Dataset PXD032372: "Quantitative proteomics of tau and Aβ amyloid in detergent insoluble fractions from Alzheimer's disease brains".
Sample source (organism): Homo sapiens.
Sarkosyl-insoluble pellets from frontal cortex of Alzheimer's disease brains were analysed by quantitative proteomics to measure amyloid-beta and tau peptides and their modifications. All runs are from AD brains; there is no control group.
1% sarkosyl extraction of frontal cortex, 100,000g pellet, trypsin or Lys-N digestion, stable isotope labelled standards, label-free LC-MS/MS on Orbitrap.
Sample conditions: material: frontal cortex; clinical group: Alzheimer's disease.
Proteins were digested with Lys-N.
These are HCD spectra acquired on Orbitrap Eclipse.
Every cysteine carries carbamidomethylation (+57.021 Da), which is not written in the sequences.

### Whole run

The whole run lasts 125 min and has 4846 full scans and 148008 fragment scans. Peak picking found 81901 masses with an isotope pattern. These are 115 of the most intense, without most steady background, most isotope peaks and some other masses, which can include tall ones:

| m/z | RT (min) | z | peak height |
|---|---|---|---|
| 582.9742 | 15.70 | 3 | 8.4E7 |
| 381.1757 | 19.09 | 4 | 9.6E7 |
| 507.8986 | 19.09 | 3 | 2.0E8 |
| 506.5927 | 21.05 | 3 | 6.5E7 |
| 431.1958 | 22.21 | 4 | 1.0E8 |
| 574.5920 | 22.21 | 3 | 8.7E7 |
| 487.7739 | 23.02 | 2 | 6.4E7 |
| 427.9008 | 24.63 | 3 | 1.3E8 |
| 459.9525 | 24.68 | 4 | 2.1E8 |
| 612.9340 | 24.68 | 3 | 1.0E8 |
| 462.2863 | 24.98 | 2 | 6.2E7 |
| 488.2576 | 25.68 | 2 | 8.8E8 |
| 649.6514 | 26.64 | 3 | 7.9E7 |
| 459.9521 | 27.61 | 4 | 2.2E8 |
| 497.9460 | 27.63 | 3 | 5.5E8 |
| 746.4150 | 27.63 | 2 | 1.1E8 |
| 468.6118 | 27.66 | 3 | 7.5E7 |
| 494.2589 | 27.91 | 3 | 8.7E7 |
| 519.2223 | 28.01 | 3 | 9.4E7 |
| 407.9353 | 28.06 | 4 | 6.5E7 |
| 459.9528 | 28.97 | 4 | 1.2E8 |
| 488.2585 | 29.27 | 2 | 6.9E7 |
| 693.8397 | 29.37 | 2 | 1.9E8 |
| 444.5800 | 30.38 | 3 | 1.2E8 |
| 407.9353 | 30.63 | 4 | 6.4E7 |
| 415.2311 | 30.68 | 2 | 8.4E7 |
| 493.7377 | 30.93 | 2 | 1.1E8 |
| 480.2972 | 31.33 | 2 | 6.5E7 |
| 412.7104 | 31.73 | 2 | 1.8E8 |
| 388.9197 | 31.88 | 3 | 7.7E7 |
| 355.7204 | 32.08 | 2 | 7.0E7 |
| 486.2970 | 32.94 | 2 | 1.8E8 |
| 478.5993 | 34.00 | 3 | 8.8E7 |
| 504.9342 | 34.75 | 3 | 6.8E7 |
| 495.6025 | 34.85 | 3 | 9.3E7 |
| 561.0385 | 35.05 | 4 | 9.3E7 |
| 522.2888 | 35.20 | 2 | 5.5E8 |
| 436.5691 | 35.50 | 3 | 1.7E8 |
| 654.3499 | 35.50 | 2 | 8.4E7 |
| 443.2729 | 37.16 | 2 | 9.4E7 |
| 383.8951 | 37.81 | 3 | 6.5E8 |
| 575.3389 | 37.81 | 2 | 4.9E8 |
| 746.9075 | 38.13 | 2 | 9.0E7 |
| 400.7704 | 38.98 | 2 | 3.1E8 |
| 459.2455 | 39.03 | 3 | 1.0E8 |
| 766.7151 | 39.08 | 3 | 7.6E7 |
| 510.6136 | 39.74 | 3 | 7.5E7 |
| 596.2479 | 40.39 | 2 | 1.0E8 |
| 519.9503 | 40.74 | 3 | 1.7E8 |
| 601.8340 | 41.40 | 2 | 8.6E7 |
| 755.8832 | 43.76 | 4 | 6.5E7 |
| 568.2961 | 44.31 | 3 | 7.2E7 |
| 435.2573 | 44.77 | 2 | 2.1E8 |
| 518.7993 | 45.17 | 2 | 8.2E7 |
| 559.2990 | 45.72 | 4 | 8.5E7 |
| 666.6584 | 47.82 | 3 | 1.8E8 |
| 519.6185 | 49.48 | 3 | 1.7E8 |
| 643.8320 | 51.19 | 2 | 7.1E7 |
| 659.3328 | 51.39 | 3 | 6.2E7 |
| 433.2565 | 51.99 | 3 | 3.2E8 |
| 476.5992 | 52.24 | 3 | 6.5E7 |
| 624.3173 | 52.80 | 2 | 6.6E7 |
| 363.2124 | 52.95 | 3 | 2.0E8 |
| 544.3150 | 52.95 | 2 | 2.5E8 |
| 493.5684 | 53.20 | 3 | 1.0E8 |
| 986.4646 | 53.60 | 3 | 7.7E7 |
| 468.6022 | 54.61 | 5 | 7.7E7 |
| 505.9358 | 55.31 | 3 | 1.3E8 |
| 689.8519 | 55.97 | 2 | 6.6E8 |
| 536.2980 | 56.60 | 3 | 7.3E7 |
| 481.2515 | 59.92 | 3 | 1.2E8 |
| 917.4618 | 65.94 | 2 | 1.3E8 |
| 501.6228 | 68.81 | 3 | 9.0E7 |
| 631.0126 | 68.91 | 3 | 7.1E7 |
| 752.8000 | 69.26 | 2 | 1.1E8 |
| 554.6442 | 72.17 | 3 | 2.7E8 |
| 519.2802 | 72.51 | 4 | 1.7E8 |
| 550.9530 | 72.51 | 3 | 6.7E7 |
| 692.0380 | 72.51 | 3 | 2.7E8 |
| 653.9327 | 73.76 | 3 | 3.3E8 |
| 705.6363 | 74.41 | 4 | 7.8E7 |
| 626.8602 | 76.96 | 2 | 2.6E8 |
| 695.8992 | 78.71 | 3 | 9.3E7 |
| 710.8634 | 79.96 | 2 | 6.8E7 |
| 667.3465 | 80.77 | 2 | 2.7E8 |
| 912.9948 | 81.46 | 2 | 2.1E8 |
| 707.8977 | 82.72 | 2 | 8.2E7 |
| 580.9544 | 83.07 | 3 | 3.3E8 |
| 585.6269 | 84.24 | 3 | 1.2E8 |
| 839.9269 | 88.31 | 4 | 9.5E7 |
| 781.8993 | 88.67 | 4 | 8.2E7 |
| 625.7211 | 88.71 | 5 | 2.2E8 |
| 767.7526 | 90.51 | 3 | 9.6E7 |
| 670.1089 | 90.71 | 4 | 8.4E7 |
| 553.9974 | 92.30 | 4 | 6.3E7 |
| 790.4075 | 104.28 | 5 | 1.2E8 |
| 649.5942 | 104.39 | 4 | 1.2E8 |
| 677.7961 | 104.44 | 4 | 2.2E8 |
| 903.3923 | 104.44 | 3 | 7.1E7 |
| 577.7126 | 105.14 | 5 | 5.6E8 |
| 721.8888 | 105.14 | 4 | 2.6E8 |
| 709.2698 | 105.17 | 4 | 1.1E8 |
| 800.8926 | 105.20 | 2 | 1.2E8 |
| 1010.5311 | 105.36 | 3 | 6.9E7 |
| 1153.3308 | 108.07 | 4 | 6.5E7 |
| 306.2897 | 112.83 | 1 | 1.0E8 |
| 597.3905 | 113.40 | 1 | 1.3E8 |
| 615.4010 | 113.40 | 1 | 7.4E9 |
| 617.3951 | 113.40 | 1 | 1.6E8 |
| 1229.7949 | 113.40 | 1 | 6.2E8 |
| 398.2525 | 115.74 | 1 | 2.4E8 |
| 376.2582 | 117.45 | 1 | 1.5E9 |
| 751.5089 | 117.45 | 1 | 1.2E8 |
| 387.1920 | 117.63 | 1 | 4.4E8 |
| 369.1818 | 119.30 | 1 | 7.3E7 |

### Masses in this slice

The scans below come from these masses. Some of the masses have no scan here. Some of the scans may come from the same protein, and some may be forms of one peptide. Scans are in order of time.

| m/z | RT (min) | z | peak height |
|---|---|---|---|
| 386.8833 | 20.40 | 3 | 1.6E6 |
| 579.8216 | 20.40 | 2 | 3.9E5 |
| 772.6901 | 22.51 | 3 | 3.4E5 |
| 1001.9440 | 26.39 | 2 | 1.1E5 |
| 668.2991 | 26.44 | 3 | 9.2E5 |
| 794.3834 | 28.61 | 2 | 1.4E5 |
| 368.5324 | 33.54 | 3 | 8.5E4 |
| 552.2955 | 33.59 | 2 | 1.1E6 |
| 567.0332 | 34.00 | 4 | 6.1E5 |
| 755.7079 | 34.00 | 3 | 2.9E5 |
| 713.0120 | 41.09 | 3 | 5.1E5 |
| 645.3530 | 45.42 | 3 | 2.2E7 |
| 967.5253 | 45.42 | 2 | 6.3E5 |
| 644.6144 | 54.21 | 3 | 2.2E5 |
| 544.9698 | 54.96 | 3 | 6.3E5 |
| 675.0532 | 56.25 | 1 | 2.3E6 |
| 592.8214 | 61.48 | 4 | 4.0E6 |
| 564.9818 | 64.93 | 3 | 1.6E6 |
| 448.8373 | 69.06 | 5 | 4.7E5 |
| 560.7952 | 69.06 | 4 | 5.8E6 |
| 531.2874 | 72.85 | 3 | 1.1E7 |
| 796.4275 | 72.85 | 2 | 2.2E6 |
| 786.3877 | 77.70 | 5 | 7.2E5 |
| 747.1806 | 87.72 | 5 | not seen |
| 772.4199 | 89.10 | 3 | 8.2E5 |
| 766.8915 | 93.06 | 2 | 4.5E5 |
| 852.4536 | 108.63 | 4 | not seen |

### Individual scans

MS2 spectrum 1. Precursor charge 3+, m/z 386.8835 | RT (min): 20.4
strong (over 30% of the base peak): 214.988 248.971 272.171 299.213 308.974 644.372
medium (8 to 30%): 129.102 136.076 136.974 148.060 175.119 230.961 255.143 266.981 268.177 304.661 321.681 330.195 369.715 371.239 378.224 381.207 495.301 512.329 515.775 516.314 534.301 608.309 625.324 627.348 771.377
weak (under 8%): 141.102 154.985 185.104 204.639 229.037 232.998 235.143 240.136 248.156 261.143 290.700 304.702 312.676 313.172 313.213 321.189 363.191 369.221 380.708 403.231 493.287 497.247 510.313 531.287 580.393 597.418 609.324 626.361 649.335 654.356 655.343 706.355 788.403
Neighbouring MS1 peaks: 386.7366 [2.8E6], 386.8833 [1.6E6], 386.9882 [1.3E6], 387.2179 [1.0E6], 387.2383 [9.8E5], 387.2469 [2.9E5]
Ions assigned:
ion	m/z
y1	175.119
y2	272.171
y3	371.239
y4	534.301
y5	649.335
y6	706.355
y9 2+	515.775
b5	510.313
b6 2+	313.172
b7	788.403
y2-NH3	255.143
b2-NH3	268.177
b5-NH3	493.287
b6-NH3	608.309
b6-NH3 2+	304.661
b7-NH3	771.377
p-NH3 3+	381.207
imm. Y	136.076
Hits:
  KRPAGDYVPR, 99%
Protein: Transcription elongation factor A protein-like 6 (TCEAL6, Q6IPX3)

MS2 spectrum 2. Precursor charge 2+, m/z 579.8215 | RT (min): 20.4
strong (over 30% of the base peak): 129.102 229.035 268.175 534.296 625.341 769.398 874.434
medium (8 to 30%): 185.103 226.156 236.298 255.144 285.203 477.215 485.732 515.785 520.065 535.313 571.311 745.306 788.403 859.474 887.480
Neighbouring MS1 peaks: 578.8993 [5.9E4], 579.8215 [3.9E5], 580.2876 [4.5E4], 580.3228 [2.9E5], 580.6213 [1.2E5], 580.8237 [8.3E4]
Same neutral mass as scan 1, in a different charge state and at about the same time. The peaks in common include that scan's b7, y4 and y9 2+.
Ions assigned:
ion	m/z
y4	534.296
y8	874.434
y9 2+	515.785
b2	285.203
b6	625.341
b7	788.403
b8	887.480
y2-NH3	255.144
b2-NH3	268.175
a8	859.474
p-NH3 2+	571.311
Hits:
  KRPAGDYVPR, 99%
Protein: Transcription elongation factor A protein-like 6 (TCEAL6, Q6IPX3)

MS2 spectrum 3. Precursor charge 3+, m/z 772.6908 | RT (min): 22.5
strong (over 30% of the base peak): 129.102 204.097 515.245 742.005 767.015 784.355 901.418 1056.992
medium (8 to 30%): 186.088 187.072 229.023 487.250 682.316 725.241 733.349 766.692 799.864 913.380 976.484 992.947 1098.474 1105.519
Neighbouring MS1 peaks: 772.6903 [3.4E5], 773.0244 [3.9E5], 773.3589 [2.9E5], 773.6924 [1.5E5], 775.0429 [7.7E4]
Ions assigned:
ion	m/z
y2	204.097
y7	733.349
y9	976.484
y10	1105.519
y17 2+	901.418
b5	515.245
b8	784.355
b9	913.380
b11	1098.474
b19 2+	992.947
b20 2+	1056.992
y2-H2O	186.088
y2-NH3	187.072
a5	487.250
p-H2O 3+	766.692
p-NH3 3+	767.015
Hits:
  KAEGEPGDEGQLEDKGSQEKQG, 90%
Protein: Transcription elongation factor A protein-like 6 (TCEAL6, Q6IPX3)

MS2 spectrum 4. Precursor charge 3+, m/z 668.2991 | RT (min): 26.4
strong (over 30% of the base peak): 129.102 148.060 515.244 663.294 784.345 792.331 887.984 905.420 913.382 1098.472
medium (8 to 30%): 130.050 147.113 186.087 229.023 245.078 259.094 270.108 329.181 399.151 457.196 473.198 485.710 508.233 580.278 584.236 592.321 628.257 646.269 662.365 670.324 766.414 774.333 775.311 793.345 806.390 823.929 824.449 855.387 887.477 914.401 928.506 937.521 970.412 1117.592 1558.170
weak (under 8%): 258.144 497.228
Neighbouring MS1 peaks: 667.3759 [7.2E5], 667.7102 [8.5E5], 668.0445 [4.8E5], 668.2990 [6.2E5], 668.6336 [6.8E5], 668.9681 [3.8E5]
Against scan 3, this peptide measures about 313.18 Da lighter. Recurring here: scan 3's b5, b8, b9 and b11. Shifted by that mass: that scan's y9 to 663.294 (y6 here), y10 to 792.331 (y7 here).
Ions assigned:
ion	m/z
y1	148.060
y6	663.294
y7	792.331
y8	905.420
b3	329.181
b5	515.244
b8	784.345
b9	913.382
b9 2+	457.196
b10	970.412
b10 2+	485.710
b11	1098.472
y1-H2O	130.050
y2-NH3	259.094
y6-NH3	646.269
y7-H2O	774.333
y7-NH3	775.311
y9-H2O 2+	508.233
b5-H2O	497.228
b17-H2O 2+	855.387
int GQ	186.087
int DE	245.078
int PGD	270.108
int EPGD	399.151
Hits:
  KAEGEPGDEGQLEDKGSQE, 99%
Protein: Transcription elongation factor A protein-like 6 (TCEAL6, Q6IPX3)

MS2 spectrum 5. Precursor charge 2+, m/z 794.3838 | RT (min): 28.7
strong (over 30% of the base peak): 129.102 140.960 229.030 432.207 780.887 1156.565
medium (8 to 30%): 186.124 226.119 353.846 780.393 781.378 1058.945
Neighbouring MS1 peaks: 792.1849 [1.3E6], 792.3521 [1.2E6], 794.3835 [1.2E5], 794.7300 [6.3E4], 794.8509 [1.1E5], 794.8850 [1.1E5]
Ions assigned:
ion	m/z
y5	432.207
b12	1156.565
int PGA	226.119
Hits:
  KSNPSAVAGNETPGAST, 60%
Protein: Tight junction protein 2 (TJP2, Q9UDY2), if the peptide is right

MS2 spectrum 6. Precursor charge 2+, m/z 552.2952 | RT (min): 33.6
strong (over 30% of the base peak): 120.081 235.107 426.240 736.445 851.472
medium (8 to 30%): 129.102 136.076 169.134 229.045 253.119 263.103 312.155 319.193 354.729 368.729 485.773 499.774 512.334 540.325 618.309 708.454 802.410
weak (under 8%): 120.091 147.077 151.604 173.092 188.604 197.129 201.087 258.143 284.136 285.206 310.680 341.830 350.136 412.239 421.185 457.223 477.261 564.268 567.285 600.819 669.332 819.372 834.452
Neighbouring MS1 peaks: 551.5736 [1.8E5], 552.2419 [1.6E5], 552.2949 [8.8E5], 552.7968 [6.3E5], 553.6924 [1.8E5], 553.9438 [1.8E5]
Ions assigned:
ion	m/z
y2	253.119
y5	564.268
b2	285.206
b5	540.325
b6 2+	319.193
b7	736.445
b7 2+	368.729
b8	851.472
b8 2+	426.240
b9 2+	499.774
y2-H2O	235.107
y3-H2O	350.136
b6-NH3 2+	310.680
b8-NH3	834.452
a5	512.334
a7	708.454
int PV-CO	169.134
int PV	197.129
int DF	263.103
int PVD	312.155
imm. F	120.081
Hits:
  KRPSAPVDFS, 99%
Protein: LRP chaperone MESD (MESD, Q14696)

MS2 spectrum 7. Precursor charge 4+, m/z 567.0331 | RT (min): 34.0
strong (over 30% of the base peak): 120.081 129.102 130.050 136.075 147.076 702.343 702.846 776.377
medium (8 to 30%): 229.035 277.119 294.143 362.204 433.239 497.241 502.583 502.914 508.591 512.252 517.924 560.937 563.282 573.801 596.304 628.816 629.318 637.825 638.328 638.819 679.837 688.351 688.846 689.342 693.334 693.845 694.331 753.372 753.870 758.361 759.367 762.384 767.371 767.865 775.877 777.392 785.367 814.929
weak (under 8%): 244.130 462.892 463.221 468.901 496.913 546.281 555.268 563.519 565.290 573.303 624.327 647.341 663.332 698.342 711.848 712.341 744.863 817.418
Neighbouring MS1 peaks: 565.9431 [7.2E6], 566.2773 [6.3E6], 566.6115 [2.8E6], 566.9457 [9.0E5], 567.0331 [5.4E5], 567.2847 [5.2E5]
Ions assigned:
ion	m/z
y3	362.204
y4	433.239
y5	596.304
y6	759.367
y18 3+	689.342
b10 2+	546.281
b14 2+	753.870
b14 3+	502.914
y1-H2O	129.102
b12-NH3 2+	637.825
b13-NH3 2+	688.351
b14-H2O 2+	744.863
imm. Y	136.075
b12-NH3 2+ isotope	638.328
Hits:
  KAQAYQTGKDISTNYYASQK, 90%
Protein: Endoplasmin (HSP90B1, P14625)

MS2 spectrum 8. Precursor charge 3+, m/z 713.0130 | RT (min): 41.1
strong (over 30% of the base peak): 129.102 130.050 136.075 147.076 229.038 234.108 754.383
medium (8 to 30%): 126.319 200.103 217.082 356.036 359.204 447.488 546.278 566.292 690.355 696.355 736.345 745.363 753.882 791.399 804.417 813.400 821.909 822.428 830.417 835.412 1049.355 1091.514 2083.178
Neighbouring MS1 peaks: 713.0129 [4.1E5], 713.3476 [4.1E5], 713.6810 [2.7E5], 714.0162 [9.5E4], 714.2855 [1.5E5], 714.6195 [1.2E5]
Ions assigned:
ion	m/z
y1	147.076
y2	234.108
b6	690.355
b7	791.399
b10 2+	546.278
b14 2+	753.882
b15 2+	835.412
y1-NH3	130.050
y2-NH3	217.082
b8-H2O	830.417
b14-NH3 2+	745.363
int AQ	200.103
imm. Y	136.075
Hits:
  KAQAYQTGKDISTNYYASQ, 90%
Protein: Endoplasmin (HSP90B1, P14625)

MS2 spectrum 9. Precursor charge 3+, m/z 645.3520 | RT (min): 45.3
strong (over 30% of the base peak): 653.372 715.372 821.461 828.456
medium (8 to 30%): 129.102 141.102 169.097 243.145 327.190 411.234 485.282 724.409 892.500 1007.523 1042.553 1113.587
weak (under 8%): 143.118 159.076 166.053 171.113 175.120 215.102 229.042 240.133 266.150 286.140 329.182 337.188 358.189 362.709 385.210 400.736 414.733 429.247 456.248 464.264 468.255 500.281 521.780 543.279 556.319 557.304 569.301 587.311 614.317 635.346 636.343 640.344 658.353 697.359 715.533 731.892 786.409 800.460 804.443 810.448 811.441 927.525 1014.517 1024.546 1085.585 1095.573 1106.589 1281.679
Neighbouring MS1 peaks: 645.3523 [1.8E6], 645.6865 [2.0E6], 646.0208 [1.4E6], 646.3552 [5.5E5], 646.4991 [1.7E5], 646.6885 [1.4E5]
Ions assigned:
ion	m/z
y1	175.120
y5	485.282
y5 2+	243.145
y6	556.319
y7	653.372
y7 2+	327.190
y8	724.409
y8 2+	362.709
y9	821.461
y9 2+	411.234
y10	892.500
y11	1007.523
y12	1106.589
b4	429.247
b5	500.281
b6	587.311
b7	658.353
b8	715.372
b8 2+	358.189
b9	828.456
b9 2+	414.733
b10	927.525
b10 2+	464.264
b11	1042.553
b11 2+	521.780
b12	1113.587
b12 2+	557.304
b14	1281.679
y5-NH3	468.255
y7-NH3	636.343
y9-NH3	804.443
b2-NH3	240.133
b6-H2O	569.301
b7-H2O	640.344
b8-H2O	697.359
b9-H2O	810.448
b11-H2O	1024.546
b12-H2O	1095.573
a9	800.460
int AP-CO	141.102
int GL-CO	143.118
int AS	159.076
int AP	169.097
int GL	171.113
int VD	215.102
int PAP	266.150
int VDA	286.140
int SAGL	329.182
int APAP	337.188
int GLVD	385.210
Hits:
  KQTAASAGLVDAPAPAPAAAR, 99%
Protein: Synapsin-2 (SYN2, Q92777)

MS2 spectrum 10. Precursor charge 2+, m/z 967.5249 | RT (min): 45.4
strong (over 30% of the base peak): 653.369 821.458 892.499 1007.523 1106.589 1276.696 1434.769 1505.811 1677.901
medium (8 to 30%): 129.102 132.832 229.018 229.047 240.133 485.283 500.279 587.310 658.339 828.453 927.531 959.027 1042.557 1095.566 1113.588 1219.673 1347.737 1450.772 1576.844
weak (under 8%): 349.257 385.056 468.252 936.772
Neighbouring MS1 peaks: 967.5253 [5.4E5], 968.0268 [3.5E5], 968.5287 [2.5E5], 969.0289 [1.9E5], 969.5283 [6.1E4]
Same neutral mass as scan 9, in a different charge state and at about the same time. The peaks in common include that scan's b11, b12, y5, y7, y9, y10, y11 and y12.
Ions assigned:
ion	m/z
y5	485.283
y7	653.369
y9	821.458
y10	892.499
y11	1007.523
y12	1106.589
y13	1219.673
y14	1276.696
y15	1347.737
y16	1434.769
y17	1505.811
y18	1576.844
y19	1677.901
b5	500.279
b6	587.310
b9	828.453
b10	927.531
b11	1042.557
b12	1113.588
y5-NH3	468.252
b2-NH3	240.133
b12-H2O	1095.566
p-NH3 2+	959.027
Hits:
  KQTAASAGLVDAPAPAPAAAR, 99%
Protein: Synapsin-2 (SYN2, Q92777)

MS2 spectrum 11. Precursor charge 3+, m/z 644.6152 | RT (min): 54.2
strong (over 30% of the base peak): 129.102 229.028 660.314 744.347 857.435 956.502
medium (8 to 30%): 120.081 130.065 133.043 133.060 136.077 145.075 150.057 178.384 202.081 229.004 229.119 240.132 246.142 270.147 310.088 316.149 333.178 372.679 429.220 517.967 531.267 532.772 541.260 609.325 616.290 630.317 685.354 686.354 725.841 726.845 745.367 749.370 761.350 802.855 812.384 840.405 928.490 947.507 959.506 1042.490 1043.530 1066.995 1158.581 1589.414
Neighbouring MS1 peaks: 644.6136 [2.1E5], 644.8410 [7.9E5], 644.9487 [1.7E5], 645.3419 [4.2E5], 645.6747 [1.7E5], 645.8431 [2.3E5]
Ions assigned:
ion	m/z
y1	150.057
y2	310.088
b11 2+	660.314
b12 2+	725.841
b13 2+	761.350
imm. C(cam)	133.043
imm. Y	136.077
Hits:
  KLAEQAERYDDMATCM, 90%
Protein: 14-3-3 protein theta (YWHAQ, P27348)
Likely also present: KQETEQLVSNL/2 at m/z 644.84, with y3 333.178, b5 616.290, b6 744.347, b7 857.435, b8 956.502, b9 1043.530

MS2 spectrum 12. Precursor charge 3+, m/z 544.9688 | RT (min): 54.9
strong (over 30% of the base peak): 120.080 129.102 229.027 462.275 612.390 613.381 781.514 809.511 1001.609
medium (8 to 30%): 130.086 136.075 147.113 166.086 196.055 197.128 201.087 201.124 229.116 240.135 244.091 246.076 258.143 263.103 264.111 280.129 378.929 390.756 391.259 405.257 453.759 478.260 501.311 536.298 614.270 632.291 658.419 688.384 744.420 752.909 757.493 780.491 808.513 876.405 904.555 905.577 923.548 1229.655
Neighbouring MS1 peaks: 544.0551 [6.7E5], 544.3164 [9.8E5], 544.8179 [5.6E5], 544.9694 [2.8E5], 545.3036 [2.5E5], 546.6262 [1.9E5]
Ions assigned:
ion	m/z
y1	147.113
y5	658.419
y6	757.493
y7	904.555
y8	1001.609
y8 2+	501.311
y12 2+	688.384
y13 2+	752.909
b2	258.143
b6	632.291
b8	876.405
y1-H2O	129.102
y1-NH3	130.086
b2-H2O	240.135
b6-H2O	614.270
imm. F	120.080
Hits:
  KEAESSPFVERLLK, 99%
Protein: Endoplasmin (HSP90B1, P14625)

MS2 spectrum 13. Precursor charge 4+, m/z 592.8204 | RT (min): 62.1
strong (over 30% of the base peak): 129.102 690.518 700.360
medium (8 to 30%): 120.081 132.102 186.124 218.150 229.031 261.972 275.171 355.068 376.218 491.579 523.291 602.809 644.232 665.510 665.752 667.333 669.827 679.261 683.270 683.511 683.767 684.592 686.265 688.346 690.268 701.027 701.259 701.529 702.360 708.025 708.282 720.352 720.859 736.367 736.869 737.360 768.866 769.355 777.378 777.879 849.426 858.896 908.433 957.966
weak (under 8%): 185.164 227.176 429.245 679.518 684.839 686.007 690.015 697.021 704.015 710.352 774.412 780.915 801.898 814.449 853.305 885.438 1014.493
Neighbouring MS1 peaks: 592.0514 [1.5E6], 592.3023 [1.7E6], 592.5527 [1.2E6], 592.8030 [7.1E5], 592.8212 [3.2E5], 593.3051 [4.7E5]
Ions assigned:
ion	m/z
y5	667.333
y11 2+	688.346
y12 2+	736.869
y12 3+	491.579
y14 2+	858.896
y15 2+	908.433
y16 2+	957.966
y1-H2O	129.102
y2-H2O	186.124
imm. F	120.081
Hits:
  KVLLVVDEPHADWAKCFRGK, 90%
Protein: Synapsin-2 (SYN2, Q92777)

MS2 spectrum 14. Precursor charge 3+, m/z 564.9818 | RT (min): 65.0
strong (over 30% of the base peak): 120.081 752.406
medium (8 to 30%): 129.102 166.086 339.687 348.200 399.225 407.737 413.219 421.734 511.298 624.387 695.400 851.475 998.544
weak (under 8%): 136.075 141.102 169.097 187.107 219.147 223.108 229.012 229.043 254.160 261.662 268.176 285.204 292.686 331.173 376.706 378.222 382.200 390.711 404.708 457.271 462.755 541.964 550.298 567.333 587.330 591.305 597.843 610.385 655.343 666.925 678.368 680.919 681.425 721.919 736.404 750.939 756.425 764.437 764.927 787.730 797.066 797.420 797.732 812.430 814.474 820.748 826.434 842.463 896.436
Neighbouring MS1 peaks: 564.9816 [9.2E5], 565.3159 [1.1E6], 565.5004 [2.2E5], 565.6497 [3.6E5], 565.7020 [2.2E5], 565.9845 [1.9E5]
Ions assigned:
ion	m/z
y1	166.086
y2	223.108
y6	752.406
y6 2+	376.706
y7	851.475
y8	998.544
b2	285.204
b5	567.333
b6	695.400
b6 2+	348.200
b7	842.463
b7 2+	421.734
b10 2+	597.843
b13 2+	764.437
b2-NH3	268.176
b6-NH3	678.368
b6-NH3 2+	339.687
b7-NH3 2+	413.219
b8-NH3 2+	462.755
int PA-CO	141.102
int PA	169.097
int RP	254.160
int PRLYG	587.330
imm. F	120.081
imm. Y	136.075
Hits:
  KRPANQFVPRLYGF, 99%
Protein: Casein kinase II subunit beta (CSNK2B, P67870)

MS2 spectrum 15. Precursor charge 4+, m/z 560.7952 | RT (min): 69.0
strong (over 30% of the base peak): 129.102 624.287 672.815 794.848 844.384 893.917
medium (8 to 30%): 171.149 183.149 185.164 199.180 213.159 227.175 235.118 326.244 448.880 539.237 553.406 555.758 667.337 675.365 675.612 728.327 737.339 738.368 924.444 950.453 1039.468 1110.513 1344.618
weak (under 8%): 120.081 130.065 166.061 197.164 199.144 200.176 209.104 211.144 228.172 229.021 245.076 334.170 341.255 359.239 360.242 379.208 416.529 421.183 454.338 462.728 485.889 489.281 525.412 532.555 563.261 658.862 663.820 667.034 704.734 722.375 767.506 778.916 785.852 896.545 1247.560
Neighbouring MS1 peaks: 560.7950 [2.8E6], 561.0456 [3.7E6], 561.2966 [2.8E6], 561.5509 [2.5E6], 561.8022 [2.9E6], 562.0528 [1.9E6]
Compared with scan 13, the neutral mass is about 128.10 Da lighter. Shifted by that mass, divided by the ion's charge: scan 13's y5 to 539.237 (y4 here), y11 2+ to 624.287 (y10 2+ here), y12 2+ to 672.815 (y11 2+ here), y12 3+ to 448.880 (y11 3+ here), y14 2+ to 794.848 (y13 2+ here).
Ions assigned:
ion	m/z
y3	379.208
y4	539.237
y5	667.337
y5 2+	334.170
y6	738.368
y7	924.444
y7 2+	462.728
y8	1039.468
y9	1110.513
y9 2+	555.758
y10	1247.560
y10 2+	624.287
y10 3+	416.529
y11	1344.618
y11 2+	672.815
y11 3+	448.880
y12 2+	737.339
y13 2+	794.848
y14 2+	844.384
y14 3+	563.261
y15 2+	893.917
y16 2+	950.453
b2	228.172
b3	341.255
b4	454.338
b5	553.406
b7	767.506
b8	896.545
b12 2+	658.862
b18 3+	722.375
y11-H2O 2+	663.820
y12-H2O 2+	728.327
y13-H2O 2+	785.852
b2-NH3	211.144
b14-NH3 2+	778.916
a2	200.176
a5	525.412
int VV-CO	171.149
int VL-CO	185.164
int VV	199.144
int LL-CO	199.180
int HA	209.104
int VL	213.159
int LL	227.175
int PH	235.118
int DE	245.076
int VLL	326.244
int PHAD	421.183
imm. F	120.081
Hits:
  KVLLVVDEPHADWAKCFRG, 99%
Protein: Synapsin-2 (SYN2, Q92777)

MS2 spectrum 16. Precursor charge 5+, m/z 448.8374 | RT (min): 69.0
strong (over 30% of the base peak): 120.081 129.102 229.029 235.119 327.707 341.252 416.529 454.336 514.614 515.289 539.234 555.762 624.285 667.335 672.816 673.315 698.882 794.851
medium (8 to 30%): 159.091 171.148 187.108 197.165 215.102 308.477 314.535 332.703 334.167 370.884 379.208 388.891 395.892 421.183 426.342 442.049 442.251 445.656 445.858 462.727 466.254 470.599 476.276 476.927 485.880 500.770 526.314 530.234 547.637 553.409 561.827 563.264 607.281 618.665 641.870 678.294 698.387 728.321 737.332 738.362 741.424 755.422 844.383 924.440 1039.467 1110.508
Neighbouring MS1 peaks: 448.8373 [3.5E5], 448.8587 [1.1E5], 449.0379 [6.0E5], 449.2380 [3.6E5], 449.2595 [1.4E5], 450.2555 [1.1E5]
The same neutral mass as scan 15, at another charge and at about the same time. Recurring here: that scan's y9 2+, y10 2+, y10 3+, y11 2+, y12 2+, y13 2+, y14 2+ and y14 3+.
Ions assigned:
ion	m/z
y3	379.208
y4	539.234
y5	667.335
y5 2+	334.167
y6	738.362
y7	924.440
y7 2+	462.727
y8	1039.467
y9	1110.508
y9 2+	555.762
y10 2+	624.285
y10 3+	416.529
y11 2+	672.816
y12 2+	737.332
y13 2+	794.851
y13 3+	530.234
y14 2+	844.383
y14 3+	563.264
b3	341.252
b4	454.336
b5	553.409
y12-H2O 2+	728.321
a4	426.342
int VD-CO	187.108
int VD	215.102
int PH	235.119
int PHAD	421.183
int PHADWA	678.294
imm. F	120.081
imm. W	159.091
y11 2+ isotope	673.315
Hits:
  KVLLVVDEPHADWAKCFRG, 99%
Protein: Synapsin-2 (SYN2, Q92777)

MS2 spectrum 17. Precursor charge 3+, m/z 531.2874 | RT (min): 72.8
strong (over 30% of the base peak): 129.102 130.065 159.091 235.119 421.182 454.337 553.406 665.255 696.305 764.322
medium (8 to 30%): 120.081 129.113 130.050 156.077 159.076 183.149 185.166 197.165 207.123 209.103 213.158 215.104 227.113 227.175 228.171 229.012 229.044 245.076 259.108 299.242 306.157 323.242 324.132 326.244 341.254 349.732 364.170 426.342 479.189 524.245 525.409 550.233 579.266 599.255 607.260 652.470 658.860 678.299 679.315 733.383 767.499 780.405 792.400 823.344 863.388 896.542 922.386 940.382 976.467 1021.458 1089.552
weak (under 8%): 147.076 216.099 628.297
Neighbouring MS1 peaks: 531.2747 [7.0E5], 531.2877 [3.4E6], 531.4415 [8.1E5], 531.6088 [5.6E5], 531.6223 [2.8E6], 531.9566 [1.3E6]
Against scan 16, this peptide measures about 648.31 Da lighter. Recurring here: scan 16's b3, b4 and b5.
Ions assigned:
ion	m/z
y5	599.255
y6	696.305
y8	940.382
b2	228.171
b3	341.254
b4	454.337
b5	553.406
b6	652.470
b7	767.499
b8	896.542
b12 2+	658.860
y6-H2O	678.299
b3-H2O	323.242
a4	426.342
a5	525.409
int PHA	306.157
int VLL	326.244
int PHAD	421.182
int DEPH	479.189
int PHADW	607.260
imm. W	159.091
Hits:
  KVLLVVDEPHADWA, 99%
Protein: Synapsin-2 (SYN2, Q92777)

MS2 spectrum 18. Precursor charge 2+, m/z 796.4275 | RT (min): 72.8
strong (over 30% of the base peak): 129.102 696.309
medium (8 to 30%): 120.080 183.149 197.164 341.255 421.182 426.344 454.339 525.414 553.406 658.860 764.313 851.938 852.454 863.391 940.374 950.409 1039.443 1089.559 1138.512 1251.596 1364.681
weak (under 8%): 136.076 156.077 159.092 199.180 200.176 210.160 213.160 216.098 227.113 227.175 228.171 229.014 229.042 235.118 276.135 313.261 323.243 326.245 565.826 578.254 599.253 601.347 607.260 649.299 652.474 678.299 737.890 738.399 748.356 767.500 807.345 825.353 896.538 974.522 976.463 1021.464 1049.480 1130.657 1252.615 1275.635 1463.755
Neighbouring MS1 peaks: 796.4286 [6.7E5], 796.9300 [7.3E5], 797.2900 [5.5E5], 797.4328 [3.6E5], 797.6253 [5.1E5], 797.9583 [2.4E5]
The same neutral mass as scan 17, in a different charge state and at about the same time. Shared peaks include that scan's b5, b6, b7, b8, b12 2+, y5, y6 and y8.
Ions assigned:
ion	m/z
y2	276.135
y5	599.253
y6	696.309
y7	825.353
y8	940.374
y9	1039.443
y10	1138.512
y11	1251.596
y12	1364.681
y13	1463.755
b2	228.171
b3	341.255
b4	454.339
b5	553.406
b6	652.474
b7	767.500
b8	896.538
b10	1130.657
b10 2+	565.826
b11 2+	601.347
b12 2+	658.860
y6-H2O	678.299
y7-H2O	807.345
b2-H2O	210.160
b3-H2O	323.243
a2	200.176
a3	313.261
a4	426.344
a5	525.414
int LL-CO	199.180
int VL	213.160
int LL	227.175
int PH	235.118
int VLL	326.245
int PHAD	421.182
int PHADW	607.260
imm. W	159.092
Hits:
  KVLLVVDEPHADWA, 99%
Protein: Synapsin-2 (SYN2, Q92777)

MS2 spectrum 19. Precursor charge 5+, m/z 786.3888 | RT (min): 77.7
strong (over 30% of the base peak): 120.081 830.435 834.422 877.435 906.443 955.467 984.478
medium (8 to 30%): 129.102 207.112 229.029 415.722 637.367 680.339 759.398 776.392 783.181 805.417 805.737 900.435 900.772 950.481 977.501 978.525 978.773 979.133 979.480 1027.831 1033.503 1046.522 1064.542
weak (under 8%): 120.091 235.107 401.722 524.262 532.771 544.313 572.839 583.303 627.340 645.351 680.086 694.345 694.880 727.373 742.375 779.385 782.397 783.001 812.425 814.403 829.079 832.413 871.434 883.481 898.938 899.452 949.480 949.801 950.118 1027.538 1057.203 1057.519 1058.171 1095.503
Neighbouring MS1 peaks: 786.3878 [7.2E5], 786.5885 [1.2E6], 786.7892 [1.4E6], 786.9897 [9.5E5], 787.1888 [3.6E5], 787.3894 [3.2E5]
Ions assigned:
ion	m/z
y10 2+	572.839
y11 2+	637.367
y12 2+	694.880
y19 3+	727.373
y20 3+	776.392
y21 3+	805.417
y22 3+	834.422
y23 3+	877.435
y24 3+	906.443
y25 3+	955.467
y26 3+	984.478
y27 3+	1033.503
b5	544.313
b6	645.351
b7	759.398
b8	830.435
b8 2+	415.722
b9	977.501
b10	1064.542
b10 2+	532.771
b30 3+	1095.503
b4-H2O 2+	207.112
b6-H2O	627.340
b7-NH3	742.375
b8-H2O	812.425
b10-H2O	1046.522
b10-NH3 2+	524.262
int FS	235.107
imm. F	120.081
Hits:
  KSQSLTNAFSFSESSFFRSSANEDEAKAETIRSLR, 90%
Protein: Synapsin-2 (SYN2, Q92777)

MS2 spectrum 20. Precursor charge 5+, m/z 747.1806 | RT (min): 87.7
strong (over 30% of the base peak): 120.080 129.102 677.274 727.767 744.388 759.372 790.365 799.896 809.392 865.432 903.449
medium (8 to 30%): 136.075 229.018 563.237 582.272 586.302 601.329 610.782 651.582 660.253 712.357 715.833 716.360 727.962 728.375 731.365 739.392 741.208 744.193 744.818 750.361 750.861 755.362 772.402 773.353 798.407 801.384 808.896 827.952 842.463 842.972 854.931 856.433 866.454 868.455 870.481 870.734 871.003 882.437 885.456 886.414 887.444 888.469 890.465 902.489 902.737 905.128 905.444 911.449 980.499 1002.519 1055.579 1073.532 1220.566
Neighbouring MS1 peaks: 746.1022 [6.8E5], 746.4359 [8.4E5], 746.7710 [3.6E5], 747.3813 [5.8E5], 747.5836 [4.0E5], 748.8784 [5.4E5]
Ions assigned:
ion	m/z
y4	563.237
y5	677.274
y6	790.365
y7	903.449
y8	1002.519
y15 2+	887.444
b6	801.384
b9 2+	582.272
b10	1220.566
b10 2+	610.782
b13 2+	759.372
b14 2+	808.896
b15 2+	865.432
y5-NH3	660.253
y7-NH3	886.414
b13-H2O 2+	750.361
b13-NH3 2+	750.861
b14-H2O 2+	799.896
b15-H2O 2+	856.433
imm. F	120.080
Hits:
  KREEEEFNTGPLSVLTQSVKNNTQVLINCRNN, 90%
Protein: Small nuclear ribonucleoprotein Sm D2 (SNRPD2, P62316)

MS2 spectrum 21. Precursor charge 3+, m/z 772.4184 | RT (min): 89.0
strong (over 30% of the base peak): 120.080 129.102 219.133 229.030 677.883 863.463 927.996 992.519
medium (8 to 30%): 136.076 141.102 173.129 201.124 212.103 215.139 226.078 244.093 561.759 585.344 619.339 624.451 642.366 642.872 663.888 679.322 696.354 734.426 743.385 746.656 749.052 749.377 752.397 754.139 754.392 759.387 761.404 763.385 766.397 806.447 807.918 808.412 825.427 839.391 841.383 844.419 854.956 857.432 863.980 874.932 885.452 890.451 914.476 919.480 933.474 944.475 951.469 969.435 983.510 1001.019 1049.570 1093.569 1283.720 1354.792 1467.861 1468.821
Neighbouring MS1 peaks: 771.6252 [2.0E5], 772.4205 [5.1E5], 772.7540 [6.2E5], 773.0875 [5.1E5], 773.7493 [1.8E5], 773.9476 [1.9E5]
Ions assigned:
ion	m/z
y2	219.133
b5	624.451
b10 2+	585.344
b11	1283.720
b11 2+	642.366
b12 2+	677.883
b13	1467.861
b13 2+	734.426
b15 2+	806.447
b16 2+	863.463
b17 2+	927.996
b18 2+	992.519
y2-H2O	201.124
b16-NH3 2+	854.956
b17-NH3 2+	919.480
b18-H2O 2+	983.510
p-H2O 3+	766.397
b11 2+ isotope	642.872
Hits:
  KIRLISLTDENALSGNEELTV, 99%
Protein: Endoplasmin (HSP90B1, P14625)

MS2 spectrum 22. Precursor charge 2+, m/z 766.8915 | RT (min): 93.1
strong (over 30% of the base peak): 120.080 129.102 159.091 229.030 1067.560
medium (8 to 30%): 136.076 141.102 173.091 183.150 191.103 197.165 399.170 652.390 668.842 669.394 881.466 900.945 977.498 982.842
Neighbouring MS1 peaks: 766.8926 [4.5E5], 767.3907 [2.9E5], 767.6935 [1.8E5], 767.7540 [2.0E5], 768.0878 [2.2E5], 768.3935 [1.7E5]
Ions assigned:
ion	m/z
y2	191.103
b6	669.394
b8	881.466
b9	1067.560
y2-H2O	173.091
imm. F	120.080
imm. W	159.091
Hits:
  KLANELPDWFQTA, 90%
Protein: Tight junction protein 2 (TJP2, Q9UDY2)

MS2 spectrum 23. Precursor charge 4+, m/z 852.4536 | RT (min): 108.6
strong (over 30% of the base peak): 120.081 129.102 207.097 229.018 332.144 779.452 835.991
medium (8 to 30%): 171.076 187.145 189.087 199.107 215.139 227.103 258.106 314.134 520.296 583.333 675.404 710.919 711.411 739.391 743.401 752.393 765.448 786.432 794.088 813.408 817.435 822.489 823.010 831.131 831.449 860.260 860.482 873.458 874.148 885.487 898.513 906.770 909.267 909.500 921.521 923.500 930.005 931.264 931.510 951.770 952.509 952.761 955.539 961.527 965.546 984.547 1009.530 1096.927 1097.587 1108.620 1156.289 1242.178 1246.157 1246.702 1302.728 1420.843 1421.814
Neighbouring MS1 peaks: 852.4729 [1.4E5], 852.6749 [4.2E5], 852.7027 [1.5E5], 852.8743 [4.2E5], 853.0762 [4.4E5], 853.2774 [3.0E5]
Ions assigned:
ion	m/z
y3	332.144
y15 2+	831.449
y17 2+	952.509
b13 2+	752.393
b15 2+	873.458
b16 2+	930.005
b21 2+	1246.157
b21 3+	831.131
b22 2+	1302.728
y3-H2O	314.134
b13-H2O 2+	743.401
Hits:
  KVESELRSICTTVLELLDKYLIANATNPES, 60%
Protein: 14-3-3 protein theta (YWHAQ, P27348), if the peptide is right

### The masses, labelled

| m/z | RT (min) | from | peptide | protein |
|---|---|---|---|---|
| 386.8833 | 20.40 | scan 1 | KRPAGDYVPR | TCEAL6 |
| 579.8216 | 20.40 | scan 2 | KRPAGDYVPR | TCEAL6 |
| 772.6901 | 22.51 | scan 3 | KAEGEPGDEGQLEDKGSQEKQG | TCEAL6 |
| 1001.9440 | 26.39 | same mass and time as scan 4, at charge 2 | KAEGEPGDEGQLEDKGSQE | TCEAL6 |
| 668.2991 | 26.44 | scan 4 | KAEGEPGDEGQLEDKGSQE | TCEAL6 |
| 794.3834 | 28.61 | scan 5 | KSNPSAVAGNETPGAST (uncertain) | TJP2, if the peptide is right |
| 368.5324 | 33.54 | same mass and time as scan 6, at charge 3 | KRPSAPVDFS | MESD |
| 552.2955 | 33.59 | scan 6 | KRPSAPVDFS | MESD |
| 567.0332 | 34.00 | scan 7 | KAQAYQTGKDISTNYYASQK | HSP90B1 |
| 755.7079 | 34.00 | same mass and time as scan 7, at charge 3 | KAQAYQTGKDISTNYYASQK | HSP90B1 |
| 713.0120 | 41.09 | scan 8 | KAQAYQTGKDISTNYYASQ | HSP90B1 |
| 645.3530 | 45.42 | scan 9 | KQTAASAGLVDAPAPAPAAAR | SYN2 |
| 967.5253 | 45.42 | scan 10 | KQTAASAGLVDAPAPAPAAAR | SYN2 |
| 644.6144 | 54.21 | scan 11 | KLAEQAERYDDMATCM | YWHAQ |
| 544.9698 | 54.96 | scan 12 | KEAESSPFVERLLK | HSP90B1 |
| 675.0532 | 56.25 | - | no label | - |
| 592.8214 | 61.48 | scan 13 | KVLLVVDEPHADWAKCFRGK | SYN2 |
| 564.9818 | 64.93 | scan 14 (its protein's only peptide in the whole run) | KRPANQFVPRLYGF | CSNK2B (rests on one peptide) |
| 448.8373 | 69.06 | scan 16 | KVLLVVDEPHADWAKCFRG | SYN2 |
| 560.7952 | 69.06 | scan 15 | KVLLVVDEPHADWAKCFRG | SYN2 |
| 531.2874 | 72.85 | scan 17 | KVLLVVDEPHADWA | SYN2 |
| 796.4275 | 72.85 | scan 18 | KVLLVVDEPHADWA | SYN2 |
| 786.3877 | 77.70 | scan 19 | KSQSLTNAFSFSESSFFRSSANEDEAKAETIRSLR | SYN2 |
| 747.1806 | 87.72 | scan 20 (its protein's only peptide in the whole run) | KREEEEFNTGPLSVLTQSVKNNTQVLINCRNN | SNRPD2 (rests on one peptide) |
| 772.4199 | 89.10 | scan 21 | KIRLISLTDENALSGNEELTV | HSP90B1 |
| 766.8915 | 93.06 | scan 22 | KLANELPDWFQTA | TJP2 |
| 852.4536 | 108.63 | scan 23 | KVESELRSICTTVLELLDKYLIANATNPES (uncertain) | YWHAQ, if the peptide is right |

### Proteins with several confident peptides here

- Scans 1, 2, 3 and 4: 3 peptides of Transcription elongation factor A protein-like 6 (TCEAL6, Q6IPX3). These scans cover residues 49-70 and 99-108 of its 200 residues.
- Scans 7, 8, 12 and 21: 4 peptides of Endoplasmin (HSP90B1, P14625). These scans cover residues 114-134, 547-560 and 663-682 of its 803 residues.
- Scans 9, 10, 13, 15, 16, 17, 18 and 19: 5 peptides of Synapsin-2 (SYN2, Q92777). These scans cover residues 91-111, 114-133 and 539-573 of its 582 residues.